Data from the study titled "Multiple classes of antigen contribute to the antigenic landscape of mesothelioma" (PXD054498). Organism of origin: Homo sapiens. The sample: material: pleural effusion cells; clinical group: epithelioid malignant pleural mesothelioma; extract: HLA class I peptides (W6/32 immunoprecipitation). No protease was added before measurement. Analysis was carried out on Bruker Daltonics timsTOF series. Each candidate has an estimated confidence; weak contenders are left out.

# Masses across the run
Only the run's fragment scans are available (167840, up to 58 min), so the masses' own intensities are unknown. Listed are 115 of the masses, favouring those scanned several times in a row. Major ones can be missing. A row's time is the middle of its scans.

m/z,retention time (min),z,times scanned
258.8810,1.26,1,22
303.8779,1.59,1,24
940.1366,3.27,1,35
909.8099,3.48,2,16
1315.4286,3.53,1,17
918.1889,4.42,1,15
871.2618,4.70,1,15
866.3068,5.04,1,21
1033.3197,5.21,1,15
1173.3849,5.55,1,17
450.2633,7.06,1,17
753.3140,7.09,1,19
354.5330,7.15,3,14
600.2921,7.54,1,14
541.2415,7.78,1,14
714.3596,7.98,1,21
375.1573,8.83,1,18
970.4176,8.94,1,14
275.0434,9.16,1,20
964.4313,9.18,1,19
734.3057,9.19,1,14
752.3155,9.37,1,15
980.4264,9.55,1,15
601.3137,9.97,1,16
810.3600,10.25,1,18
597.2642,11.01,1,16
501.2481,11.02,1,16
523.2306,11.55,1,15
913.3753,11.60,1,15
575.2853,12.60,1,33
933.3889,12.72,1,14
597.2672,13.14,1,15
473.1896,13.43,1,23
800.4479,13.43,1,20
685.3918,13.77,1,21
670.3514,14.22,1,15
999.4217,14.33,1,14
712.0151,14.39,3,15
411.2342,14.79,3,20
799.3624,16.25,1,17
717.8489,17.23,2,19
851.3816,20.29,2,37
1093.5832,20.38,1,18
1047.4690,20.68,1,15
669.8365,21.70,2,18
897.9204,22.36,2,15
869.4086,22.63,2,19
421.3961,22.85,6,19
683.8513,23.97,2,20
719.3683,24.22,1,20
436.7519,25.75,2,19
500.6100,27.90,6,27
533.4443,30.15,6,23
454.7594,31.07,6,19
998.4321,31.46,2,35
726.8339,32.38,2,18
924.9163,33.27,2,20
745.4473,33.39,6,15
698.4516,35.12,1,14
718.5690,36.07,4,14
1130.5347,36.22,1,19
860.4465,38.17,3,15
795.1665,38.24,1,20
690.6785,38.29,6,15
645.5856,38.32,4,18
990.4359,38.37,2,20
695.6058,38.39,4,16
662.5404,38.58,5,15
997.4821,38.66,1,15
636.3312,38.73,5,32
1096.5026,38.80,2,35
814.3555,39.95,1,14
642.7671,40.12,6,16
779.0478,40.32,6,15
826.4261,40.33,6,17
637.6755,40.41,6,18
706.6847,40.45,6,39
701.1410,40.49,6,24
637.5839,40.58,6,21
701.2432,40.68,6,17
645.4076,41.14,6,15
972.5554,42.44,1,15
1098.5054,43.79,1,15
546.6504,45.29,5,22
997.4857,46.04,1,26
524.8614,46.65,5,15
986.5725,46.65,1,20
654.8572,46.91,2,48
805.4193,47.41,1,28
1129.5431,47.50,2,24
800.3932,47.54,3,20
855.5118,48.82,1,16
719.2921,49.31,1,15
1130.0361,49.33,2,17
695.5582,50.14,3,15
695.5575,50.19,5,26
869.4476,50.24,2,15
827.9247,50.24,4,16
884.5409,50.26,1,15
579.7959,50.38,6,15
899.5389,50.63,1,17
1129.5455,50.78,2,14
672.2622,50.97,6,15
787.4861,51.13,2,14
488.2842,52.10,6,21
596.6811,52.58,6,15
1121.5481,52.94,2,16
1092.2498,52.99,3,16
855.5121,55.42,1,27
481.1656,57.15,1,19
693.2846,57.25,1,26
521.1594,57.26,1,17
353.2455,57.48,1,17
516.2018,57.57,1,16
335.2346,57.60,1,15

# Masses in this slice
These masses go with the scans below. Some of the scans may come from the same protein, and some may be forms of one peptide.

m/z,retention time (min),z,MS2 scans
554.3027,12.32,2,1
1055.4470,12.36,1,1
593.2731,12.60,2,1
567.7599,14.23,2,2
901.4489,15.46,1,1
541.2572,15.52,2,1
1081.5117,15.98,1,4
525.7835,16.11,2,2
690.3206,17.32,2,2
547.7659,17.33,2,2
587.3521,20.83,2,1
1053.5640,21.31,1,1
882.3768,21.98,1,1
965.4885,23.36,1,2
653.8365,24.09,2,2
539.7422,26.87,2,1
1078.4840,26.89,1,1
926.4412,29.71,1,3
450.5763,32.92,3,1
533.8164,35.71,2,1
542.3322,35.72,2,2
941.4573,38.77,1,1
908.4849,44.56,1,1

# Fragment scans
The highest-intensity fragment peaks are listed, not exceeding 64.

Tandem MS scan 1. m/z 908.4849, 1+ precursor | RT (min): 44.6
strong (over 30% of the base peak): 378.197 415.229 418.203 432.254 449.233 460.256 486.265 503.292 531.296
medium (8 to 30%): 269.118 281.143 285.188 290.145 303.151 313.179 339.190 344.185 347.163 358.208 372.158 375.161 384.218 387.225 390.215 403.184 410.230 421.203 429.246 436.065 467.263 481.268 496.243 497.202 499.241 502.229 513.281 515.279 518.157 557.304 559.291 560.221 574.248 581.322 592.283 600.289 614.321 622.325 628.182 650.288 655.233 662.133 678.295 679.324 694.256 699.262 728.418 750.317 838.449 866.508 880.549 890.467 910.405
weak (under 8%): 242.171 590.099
Candidates, best first:
1. AGIAFAPVY, 99%
Fragment annotation:
281.143: y2
378.197: y3
449.233: y4
313.179: b4
460.256: b5
531.296: b6
513.281: b6-H2O
285.188: a4
432.254: a5
503.292: a6
890.467: p-H2O
290.145: internal AFA
415.229: internal FAPV

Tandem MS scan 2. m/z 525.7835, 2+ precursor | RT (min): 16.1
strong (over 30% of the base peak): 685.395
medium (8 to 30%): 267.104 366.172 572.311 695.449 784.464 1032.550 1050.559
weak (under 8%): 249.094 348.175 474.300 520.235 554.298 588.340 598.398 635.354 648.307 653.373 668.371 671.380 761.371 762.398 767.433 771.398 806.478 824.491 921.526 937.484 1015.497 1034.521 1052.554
Candidates, best first:
1. EHVPNSVRL, 99%
Fragment annotation:
474.300: y4
588.340: y5
685.395: y6
784.464: y7
921.526: y8
267.104: b2
366.172: b3
668.371: y6-NH3
767.433: y7-NH3
249.094: b2-H2O
1050.559: p
554.298: internal PNSVR

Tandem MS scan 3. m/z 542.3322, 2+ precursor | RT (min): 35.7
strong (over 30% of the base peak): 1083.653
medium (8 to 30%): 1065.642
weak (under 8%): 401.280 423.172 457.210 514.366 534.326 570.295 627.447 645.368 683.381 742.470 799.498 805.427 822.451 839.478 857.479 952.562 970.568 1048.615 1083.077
Candidates, best first:
1. QRGDLIRIL, 99%
Fragment annotation:
401.280: y3
514.366: y4
627.447: y5
742.470: y6
799.498: y7
457.210: b4
570.295: b5
683.381: b6
839.478: b7
952.562: b8
822.451: b7-NH3
1083.653: p

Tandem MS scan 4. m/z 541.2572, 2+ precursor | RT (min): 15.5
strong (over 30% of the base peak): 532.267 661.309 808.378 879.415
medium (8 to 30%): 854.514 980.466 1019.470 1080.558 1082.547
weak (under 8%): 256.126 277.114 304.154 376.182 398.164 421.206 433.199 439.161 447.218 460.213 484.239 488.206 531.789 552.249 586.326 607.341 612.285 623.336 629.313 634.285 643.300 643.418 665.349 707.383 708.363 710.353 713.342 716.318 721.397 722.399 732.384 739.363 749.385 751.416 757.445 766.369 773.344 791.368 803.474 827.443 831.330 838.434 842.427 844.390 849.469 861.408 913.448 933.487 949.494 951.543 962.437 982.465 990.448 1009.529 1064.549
Candidates, best first:
1. TTAFEVEER, 99%
Fragment annotation:
304.154: y2
433.199: y3
532.267: y4
661.309: y5
808.378: y6
879.415: y7
980.466: y8
421.206: b4
643.300: y5-H2O
861.408: y7-H2O
962.437: y8-H2O
256.126: b3-H2O
277.114: internal FE
376.182: internal FEV
447.218: internal AFEV

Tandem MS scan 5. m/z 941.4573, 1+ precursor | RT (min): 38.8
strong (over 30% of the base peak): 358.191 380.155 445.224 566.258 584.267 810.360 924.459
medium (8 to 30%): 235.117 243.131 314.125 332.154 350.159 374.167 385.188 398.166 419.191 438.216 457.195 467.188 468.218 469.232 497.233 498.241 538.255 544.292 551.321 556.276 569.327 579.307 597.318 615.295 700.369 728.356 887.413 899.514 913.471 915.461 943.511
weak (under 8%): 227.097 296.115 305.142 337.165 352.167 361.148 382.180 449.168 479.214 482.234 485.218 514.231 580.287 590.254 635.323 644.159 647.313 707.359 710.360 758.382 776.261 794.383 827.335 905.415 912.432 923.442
Candidates, best first:
1. FSYVSPEL, 99%
Fragment annotation:
358.191: y3
445.224: y4
544.292: y5
707.359: y6
794.383: y7
398.166: b3
497.233: b4
584.267: b5
810.360: b7
243.131: y2-H2O
566.258: b5-H2O
469.232: a4
556.276: a5
923.442: p-H2O
227.097: internal PE

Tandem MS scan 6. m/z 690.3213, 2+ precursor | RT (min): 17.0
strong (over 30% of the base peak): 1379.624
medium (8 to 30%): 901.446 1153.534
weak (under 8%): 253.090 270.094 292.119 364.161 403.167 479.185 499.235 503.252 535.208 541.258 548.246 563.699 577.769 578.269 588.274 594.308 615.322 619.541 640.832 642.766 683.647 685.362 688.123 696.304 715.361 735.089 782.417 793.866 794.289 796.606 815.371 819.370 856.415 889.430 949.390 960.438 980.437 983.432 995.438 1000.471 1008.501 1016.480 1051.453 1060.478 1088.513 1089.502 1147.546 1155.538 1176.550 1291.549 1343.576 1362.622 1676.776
Candidates, best first:
1. PEHDPIRDQSW, 99%
Fragment annotation:
292.119: y2
535.208: y4
901.446: y7
1016.480: y8
1153.534: y9
364.161: b3
479.185: b4
960.438: b8
1088.513: b9
588.274: b10²⁺
403.167: y3-NH3
1379.624: p

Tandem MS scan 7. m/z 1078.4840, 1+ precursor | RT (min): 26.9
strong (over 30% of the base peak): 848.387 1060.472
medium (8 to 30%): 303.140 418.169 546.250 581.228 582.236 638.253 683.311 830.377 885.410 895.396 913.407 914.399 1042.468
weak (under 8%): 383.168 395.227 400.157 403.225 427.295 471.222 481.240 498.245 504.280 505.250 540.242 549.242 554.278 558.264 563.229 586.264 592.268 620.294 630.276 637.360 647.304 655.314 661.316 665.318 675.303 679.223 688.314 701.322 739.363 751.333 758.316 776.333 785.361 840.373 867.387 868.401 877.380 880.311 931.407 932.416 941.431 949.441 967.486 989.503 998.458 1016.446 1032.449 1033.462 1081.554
Candidates, best first:
1. ETPLGYDHF, 99%
Fragment annotation:
303.140: y2
418.169: y3
581.228: y4
638.253: y5
751.333: y6
848.387: y7
949.441: y8
498.245: b5
661.316: b6
776.333: b7
913.407: b8
400.157: y3-H2O
563.229: y4-H2O
830.377: y7-H2O
931.407: y8-H2O
758.316: b7-H2O
895.396: b8-H2O
885.410: a8
1060.472: p-H2O
546.250: internal PLGYD
683.311: internal PLGYDH
914.399: b8 isotope

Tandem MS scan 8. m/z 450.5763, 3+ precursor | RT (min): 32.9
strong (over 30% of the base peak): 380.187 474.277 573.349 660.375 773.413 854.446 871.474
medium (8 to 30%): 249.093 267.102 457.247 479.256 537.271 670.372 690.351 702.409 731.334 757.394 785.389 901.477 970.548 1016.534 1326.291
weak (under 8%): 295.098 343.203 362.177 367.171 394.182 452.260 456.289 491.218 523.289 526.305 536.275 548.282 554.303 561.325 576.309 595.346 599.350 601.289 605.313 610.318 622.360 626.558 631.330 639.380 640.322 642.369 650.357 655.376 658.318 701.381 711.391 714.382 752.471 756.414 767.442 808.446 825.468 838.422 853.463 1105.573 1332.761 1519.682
Candidates, best first:
1. LEHVPNSVRLW, 99%
Fragment annotation:
474.277: y3
573.349: y4
660.375: y5
871.474: y7
970.548: y8
554.303: y9²⁺
380.187: b3
479.256: b4
576.309: b5
690.351: b6
457.247: y3-NH3
642.369: y5-H2O
756.414: y6-H2O
757.394: y6-NH3
853.463: y7-H2O
854.446: y7-NH3
610.318: y10-NH3²⁺
362.177: b3-H2O
249.093: internal EH-H2O
267.102: internal EH
343.203: internal SVR
456.289: internal SVRL

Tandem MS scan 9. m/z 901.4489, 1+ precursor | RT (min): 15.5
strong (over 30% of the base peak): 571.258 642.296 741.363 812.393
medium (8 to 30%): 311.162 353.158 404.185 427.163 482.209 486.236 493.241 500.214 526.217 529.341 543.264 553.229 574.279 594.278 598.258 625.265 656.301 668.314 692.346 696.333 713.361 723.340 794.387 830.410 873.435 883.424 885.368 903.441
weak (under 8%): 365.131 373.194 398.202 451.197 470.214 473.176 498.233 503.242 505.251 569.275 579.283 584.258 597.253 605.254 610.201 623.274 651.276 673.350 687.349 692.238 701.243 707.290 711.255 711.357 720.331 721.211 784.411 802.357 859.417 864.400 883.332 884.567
Candidates, best first:
1. THNFAAVAA, 99%
Fragment annotation:
353.158: b3
500.214: b4
571.258: b5
642.296: b6
741.363: b7
812.393: b8
482.209: b4-H2O
625.265: b6-NH3
723.340: b7-H2O
794.387: b8-H2O
543.264: a5
713.361: a7
784.411: a8
883.424: p-H2O
404.185: internal NFAA
470.214: internal HNFA

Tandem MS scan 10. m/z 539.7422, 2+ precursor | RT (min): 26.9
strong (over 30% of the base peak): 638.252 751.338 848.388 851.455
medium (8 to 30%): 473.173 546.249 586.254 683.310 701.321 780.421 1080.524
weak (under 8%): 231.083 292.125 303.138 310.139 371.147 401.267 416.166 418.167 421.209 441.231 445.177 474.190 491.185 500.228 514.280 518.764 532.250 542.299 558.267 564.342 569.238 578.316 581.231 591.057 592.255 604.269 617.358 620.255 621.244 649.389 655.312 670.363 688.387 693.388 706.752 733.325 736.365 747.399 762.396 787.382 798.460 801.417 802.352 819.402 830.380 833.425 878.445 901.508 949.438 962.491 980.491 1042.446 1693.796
Same neutral mass as scan 7, in a different charge state and at about the same time. Recurring here: that scan's y2, y3, y4, y5, y6, y7 and y8.
Candidates, best first:
1. ETPLGYDHF, 99%
Fragment annotation:
303.138: y2
418.167: y3
581.231: y4
638.252: y5
751.338: y6
848.388: y7
949.438: y8
441.231: b4
733.325: y6-H2O
830.380: y7-H2O
310.139: b3-H2O
473.173: internal GYDH
546.249: internal PLGYD
683.310: internal PLGYDH

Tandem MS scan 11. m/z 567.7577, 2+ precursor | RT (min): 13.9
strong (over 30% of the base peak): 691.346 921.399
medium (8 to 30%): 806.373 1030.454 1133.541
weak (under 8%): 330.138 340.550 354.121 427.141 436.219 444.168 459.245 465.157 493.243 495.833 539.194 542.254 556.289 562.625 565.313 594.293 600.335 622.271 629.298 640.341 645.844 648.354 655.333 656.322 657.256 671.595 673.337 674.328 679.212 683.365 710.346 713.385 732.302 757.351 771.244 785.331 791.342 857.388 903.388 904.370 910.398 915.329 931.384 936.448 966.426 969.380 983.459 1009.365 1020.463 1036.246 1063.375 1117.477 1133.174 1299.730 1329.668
Candidates, best first:
1. NVDDPTGNFR, 99%
Fragment annotation:
436.219: y3
493.243: y4
594.293: y5
691.346: y6
806.373: y7
921.399: y8
1020.463: y9
444.168: b4
673.337: y6-H2O
674.328: y6-NH3
903.388: y8-H2O
904.370: y8-NH3
427.141: b4-NH3

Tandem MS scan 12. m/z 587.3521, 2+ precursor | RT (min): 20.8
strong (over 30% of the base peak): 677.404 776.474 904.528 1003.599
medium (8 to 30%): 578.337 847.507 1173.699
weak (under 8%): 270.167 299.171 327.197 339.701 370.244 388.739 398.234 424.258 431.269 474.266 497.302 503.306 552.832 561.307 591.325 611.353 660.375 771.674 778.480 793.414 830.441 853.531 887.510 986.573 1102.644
Candidates, best first:
1. AVVGAVVFQKR, 99%
Fragment annotation:
431.269: y3
578.337: y4
677.404: y5
776.474: y6
388.739: y6²⁺
847.507: y7
424.258: y7²⁺
904.528: y8
1003.599: y9
327.197: b4
398.234: b5
497.302: b6
561.307: y4-NH3
660.375: y5-NH3
887.510: y8-NH3
986.573: y9-NH3
370.244: a5
1173.699: p
474.266: internal VVFQ

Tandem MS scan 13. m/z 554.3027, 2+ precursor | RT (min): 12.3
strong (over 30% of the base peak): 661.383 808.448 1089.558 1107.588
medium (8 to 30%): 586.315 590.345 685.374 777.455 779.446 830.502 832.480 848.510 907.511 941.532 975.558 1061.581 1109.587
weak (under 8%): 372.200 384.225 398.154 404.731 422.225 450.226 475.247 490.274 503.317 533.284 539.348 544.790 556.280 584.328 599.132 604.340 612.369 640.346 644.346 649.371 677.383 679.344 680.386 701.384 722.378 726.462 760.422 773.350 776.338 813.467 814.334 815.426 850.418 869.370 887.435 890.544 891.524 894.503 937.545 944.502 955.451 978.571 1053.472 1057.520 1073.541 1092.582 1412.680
Candidates, best first:
1. EAVFASEVKK, 99%
Fragment annotation:
503.317: y4
590.345: y5
661.383: y6
808.448: y7
404.731: y7²⁺
907.511: y8
978.571: y9
644.346: y6-NH3
1107.588: p

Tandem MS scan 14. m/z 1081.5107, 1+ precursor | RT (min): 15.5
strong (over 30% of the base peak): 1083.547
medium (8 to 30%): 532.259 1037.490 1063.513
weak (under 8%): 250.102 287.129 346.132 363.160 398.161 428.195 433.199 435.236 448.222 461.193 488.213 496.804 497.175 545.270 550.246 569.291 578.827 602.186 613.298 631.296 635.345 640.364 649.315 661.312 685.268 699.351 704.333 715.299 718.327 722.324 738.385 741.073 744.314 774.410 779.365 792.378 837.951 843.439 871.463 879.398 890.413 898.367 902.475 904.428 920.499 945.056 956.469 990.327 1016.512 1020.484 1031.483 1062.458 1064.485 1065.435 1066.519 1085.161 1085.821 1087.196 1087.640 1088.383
Same neutral mass as scan 4, at another charge and at about the same time. Recurring here: that scan's y3, y4, y5 and y7.
Candidates, best first:
1. TTAFEVEER, 99%
Fragment annotation:
433.199: y3
532.259: y4
661.312: y5
879.398: y7
550.246: b5
649.315: b6
631.296: b6-H2O
1063.513: p-H2O
1064.485: p-NH3

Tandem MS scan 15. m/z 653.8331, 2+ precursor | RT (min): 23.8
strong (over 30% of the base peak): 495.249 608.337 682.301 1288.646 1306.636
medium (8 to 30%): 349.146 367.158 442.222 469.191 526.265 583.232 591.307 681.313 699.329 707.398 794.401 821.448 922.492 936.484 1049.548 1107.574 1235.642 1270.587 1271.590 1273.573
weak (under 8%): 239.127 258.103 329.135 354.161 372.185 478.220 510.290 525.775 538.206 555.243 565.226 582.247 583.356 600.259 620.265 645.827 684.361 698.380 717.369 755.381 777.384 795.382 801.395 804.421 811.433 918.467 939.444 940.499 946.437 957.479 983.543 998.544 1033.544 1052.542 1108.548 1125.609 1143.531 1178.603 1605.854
Candidates, best first:
1. QELDNVIKQGY, 99%
Fragment annotation:
367.158: y3
495.249: y4
608.337: y5
707.398: y6
821.448: y7
936.484: y8
1049.548: y9
1178.603: y10
258.103: b2
600.259: b5
699.329: b6
940.499: b8
1125.609: b10
349.146: y3-H2O
478.220: y4-NH3
591.307: y5-NH3
804.421: y7-NH3
918.467: y8-H2O
354.161: b3-NH3
469.191: b4-NH3
582.247: b5-H2O
583.232: b5-NH3
681.313: b6-H2O
682.301: b6-NH3
794.401: b7-H2O
795.382: b7-NH3
922.492: b8-H2O
525.775: b9-H2O²⁺
526.265: b9-NH3²⁺
1107.574: b10-H2O
1108.548: b10-NH3
442.222: internal LDNV

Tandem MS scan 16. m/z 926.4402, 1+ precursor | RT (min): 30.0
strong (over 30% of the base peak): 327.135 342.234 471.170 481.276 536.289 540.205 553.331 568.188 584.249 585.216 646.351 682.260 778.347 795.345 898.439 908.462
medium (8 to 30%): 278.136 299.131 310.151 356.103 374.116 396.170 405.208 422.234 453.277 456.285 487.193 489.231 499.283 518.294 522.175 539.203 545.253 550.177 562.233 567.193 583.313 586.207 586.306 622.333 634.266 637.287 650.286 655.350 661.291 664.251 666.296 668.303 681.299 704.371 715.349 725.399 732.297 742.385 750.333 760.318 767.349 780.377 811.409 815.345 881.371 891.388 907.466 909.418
Candidates, best first:
1. EEDPNPLL, 99%
Fragment annotation:
342.234: y3
456.285: y4
553.331: y5
374.116: b3
471.170: b4
585.216: b5
682.260: b6
795.345: b7
780.377: y7-NH3
567.193: b5-H2O
568.188: b5-NH3
664.251: b6-H2O
767.349: a7
909.418: p-NH3
422.234: internal PNPL

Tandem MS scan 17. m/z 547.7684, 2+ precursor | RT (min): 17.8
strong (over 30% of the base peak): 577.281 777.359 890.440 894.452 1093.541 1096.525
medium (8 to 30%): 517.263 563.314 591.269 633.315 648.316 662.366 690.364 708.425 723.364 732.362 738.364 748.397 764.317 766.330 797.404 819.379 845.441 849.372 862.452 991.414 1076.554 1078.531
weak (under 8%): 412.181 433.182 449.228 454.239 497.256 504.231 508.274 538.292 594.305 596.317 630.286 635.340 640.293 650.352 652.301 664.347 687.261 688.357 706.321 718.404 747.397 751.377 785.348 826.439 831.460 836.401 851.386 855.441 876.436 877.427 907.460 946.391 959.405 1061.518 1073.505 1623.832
Candidates, best first:
1. AEPRHGELW, 98%
Fragment annotation:
797.404: y6
894.452: y7
454.239: b4
648.316: b6
777.359: b7
890.440: b8
876.436: y7-H2O
877.427: y7-NH3
862.452: a8
577.281: internal PRHGE
690.364: internal PRHGEL

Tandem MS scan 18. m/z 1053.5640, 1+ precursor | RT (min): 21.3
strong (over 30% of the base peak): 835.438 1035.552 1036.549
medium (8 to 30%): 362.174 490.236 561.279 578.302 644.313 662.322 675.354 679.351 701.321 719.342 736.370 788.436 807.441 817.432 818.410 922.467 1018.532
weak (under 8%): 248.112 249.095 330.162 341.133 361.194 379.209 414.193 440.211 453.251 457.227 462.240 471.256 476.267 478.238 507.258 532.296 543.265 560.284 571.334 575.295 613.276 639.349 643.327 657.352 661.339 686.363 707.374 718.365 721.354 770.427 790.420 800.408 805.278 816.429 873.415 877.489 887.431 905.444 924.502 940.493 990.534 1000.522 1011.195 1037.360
Candidates, best first:
1. QHLQATGVSL, 99%
Fragment annotation:
476.267: y5
675.354: y7
788.436: y8
379.209: b3
507.258: b4
578.302: b5
679.351: b6
736.370: b7
835.438: b8
922.467: b9
657.352: y7-H2O
770.427: y8-H2O
560.284: b5-H2O
561.279: b5-NH3
661.339: b6-H2O
662.322: b6-NH3
718.365: b7-H2O
719.342: b7-NH3
817.432: b8-H2O
818.410: b8-NH3
905.444: b9-NH3
807.441: a8
1035.552: p-H2O
1036.549: p-NH3

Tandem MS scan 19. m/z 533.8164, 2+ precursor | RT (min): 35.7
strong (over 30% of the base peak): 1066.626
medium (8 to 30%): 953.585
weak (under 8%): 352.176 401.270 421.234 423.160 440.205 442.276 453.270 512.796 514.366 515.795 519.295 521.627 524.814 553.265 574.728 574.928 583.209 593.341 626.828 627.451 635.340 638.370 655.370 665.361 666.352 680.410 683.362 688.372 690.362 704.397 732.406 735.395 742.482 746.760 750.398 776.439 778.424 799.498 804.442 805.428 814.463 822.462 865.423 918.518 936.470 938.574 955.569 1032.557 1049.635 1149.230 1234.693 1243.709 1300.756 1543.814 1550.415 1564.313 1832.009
Against scan 3, the neutral mass is about 17.03 Da lighter. The peaks in common include scan 3's y3, y4, y5, y6 and y7. Moved by the same mass: that scan's b5 to 553.265, b6 to 666.352, b7 to 822.462.
Candidates, best first:
1. (-17.03)-QRGDLIRIL, 99%
Fragment annotation:
401.270: y3
514.366: y4
627.451: y5
742.482: y6
799.498: y7
955.569: y8
440.205: b4
553.265: b5
666.352: b6
822.462: b7
938.574: y8-NH3
423.160: b4-NH3
804.442: b7-H2O
805.428: b7-NH3
918.518: b8-NH3
524.814: p-H2O²⁺
1066.626: p

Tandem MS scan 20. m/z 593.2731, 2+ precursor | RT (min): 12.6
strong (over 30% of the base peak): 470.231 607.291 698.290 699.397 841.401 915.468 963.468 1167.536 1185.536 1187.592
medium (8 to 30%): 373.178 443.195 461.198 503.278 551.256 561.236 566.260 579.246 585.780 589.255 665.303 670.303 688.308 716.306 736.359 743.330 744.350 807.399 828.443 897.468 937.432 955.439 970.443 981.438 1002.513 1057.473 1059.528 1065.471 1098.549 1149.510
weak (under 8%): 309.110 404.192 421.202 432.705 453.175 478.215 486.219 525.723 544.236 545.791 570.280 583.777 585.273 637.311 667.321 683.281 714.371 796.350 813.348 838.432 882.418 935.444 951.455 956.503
Candidates, best first:
1. ETNPHHPPAW, 99%
Fragment annotation:
373.178: y3
470.231: y4
607.291: y5
744.350: y6
841.401: y7
421.202: y7²⁺
955.439: y8
478.215: y8²⁺
579.246: b5
716.306: b6
813.348: b7
981.438: b9
561.236: b5-H2O
698.290: b6-H2O
551.256: a5
688.308: a6
1185.536: p
486.219: internal NPHH
637.311: internal PHHPPA

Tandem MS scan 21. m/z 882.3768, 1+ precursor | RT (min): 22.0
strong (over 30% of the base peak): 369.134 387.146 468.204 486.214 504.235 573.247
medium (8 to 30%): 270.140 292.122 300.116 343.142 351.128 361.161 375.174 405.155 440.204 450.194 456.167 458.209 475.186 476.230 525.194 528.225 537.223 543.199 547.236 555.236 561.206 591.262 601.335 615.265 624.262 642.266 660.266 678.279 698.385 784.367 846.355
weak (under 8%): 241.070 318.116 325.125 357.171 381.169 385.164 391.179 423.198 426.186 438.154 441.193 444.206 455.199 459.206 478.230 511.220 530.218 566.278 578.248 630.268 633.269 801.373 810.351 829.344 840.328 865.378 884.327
Candidates, best first:
1. DTTSVSSW, 95%
Fragment annotation:
292.122: y2
478.230: y4
318.116: b3
405.155: b4
504.235: b5
591.262: b6
678.279: b7
547.236: y5-H2O
387.146: b4-H2O
486.214: b5-H2O
573.247: b6-H2O
660.266: b7-H2O
476.230: a5
865.378: p-NH3

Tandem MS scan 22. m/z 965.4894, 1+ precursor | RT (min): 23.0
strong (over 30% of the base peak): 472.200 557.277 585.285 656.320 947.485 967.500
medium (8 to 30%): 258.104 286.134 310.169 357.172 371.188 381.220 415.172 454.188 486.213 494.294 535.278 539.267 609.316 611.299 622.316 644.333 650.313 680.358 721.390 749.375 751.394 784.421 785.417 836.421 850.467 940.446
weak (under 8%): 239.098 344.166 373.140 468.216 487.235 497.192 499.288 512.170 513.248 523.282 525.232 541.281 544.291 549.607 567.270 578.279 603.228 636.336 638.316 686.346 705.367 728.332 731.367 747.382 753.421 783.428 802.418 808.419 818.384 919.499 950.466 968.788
Candidates, best first:
1. DVAADIAKY, 99%
Fragment annotation:
310.169: y2
381.220: y3
494.294: y4
609.316: y5
680.358: y6
751.394: y7
850.467: y8
286.134: b3
357.172: b4
472.200: b5
585.285: b6
656.320: b7
784.421: b8
454.188: b5-H2O
567.270: b6-H2O
638.316: b7-H2O
947.485: p-H2O
258.104: internal AAD
371.188: internal AADI

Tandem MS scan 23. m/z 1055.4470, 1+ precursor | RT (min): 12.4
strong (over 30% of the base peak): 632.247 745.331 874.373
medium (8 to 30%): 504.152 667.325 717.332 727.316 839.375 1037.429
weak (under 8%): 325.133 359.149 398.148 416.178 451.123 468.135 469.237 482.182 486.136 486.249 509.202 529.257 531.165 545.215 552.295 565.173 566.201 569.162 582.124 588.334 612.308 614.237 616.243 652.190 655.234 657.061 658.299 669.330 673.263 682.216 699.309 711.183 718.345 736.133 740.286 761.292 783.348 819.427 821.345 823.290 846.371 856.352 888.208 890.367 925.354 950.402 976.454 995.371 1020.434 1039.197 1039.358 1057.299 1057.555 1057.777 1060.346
Candidates, best first:
1. SEGDDKIEY, 99%
Fragment annotation:
552.295: y4
667.325: y5
839.375: y7
504.152: b5
632.247: b6
745.331: b7
874.373: b8
950.402: y8-H2O
614.237: b6-H2O
727.316: b7-H2O
717.332: a7
846.371: a8
1037.429: p-H2O
359.149: internal DDK
416.178: internal GDDK
486.249: internal DKIE
718.345: a7 isotope

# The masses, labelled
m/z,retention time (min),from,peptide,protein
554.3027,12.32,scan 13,EAVFASEVKK,FBL
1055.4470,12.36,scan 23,SEGDDKIEY,FBL
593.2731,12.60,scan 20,ETNPHHPPAW,PRPF6
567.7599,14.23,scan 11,NVDDPTGNFR,LMAN2
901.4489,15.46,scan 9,THNFAAVAA,ZFP36L2
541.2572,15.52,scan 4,TTAFEVEER,SKAP1
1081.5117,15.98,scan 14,TTAFEVEER,SKAP1
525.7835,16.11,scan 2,EHVPNSVRL,PRPF6
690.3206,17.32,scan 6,PEHDPIRDQSW,JMJD1C
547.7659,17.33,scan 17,AEPRHGELW,PRPF6
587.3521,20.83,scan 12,AVVGAVVFQKR,LMAN2
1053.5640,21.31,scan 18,QHLQATGVSL,CUL3
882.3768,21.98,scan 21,DTTSVSSW,JMJD1C
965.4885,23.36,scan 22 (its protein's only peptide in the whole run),DVAADIAKY,ZMYND8 (rests on one peptide)
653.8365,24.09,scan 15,QELDNVIKQGY,SKAP1
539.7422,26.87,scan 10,ETPLGYDHF,PRKCH
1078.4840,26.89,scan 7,ETPLGYDHF,PRKCH
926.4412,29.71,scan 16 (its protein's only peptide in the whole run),EEDPNPLL,ARRDC2 (rests on one peptide)
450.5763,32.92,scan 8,LEHVPNSVRLW,PRPF6
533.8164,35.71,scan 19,(-17.03)-QRGDLIRIL,SKAP1
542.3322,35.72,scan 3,QRGDLIRIL,SKAP1
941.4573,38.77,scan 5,FSYVSPEL,PRKCH
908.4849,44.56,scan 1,AGIAFAPVY,JMJD1C

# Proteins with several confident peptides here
- Scans 1, 6 and 21: 3 peptides of Probable JmjC domain-containing histone demethylation protein 2C (JMJD1C, Q15652). These scans cover residues 1404-1411, 2084-2092 and 2419-2429 of its 2540 residues.
- Scans 2, 8, 17 and 20: 4 peptides of Pre-mRNA-processing factor 6 (PRPF6, O94906). These scans cover residues 303-312, 397-407 and 904-912 of its 941 residues.
- Scans 3, 4, 14, 15 and 19: 3 peptides of Src kinase-associated phosphoprotein 1 (SKAP1, Q86WV1). These scans cover residues 103-113, 316-324 and 351-359 of its 359 residues.
- Scans 5, 7 and 10: 2 peptides of Protein kinase C eta type (PRKCH, P24723). These scans cover residues 89-97 and 674-681 of its 683 residues.
- Scans 11 and 12: 2 peptides of Vesicular integral-membrane protein VIP36 (LMAN2, Q12907). These scans cover residues 305-314 and 338-348 of its 356 residues.
- Scans 13 and 23: 2 peptides of rRNA 2'-O-methyltransferase fibrillarin (FBL, P22087). These scans cover residues 126-134 and 276-285 of its 321 residues.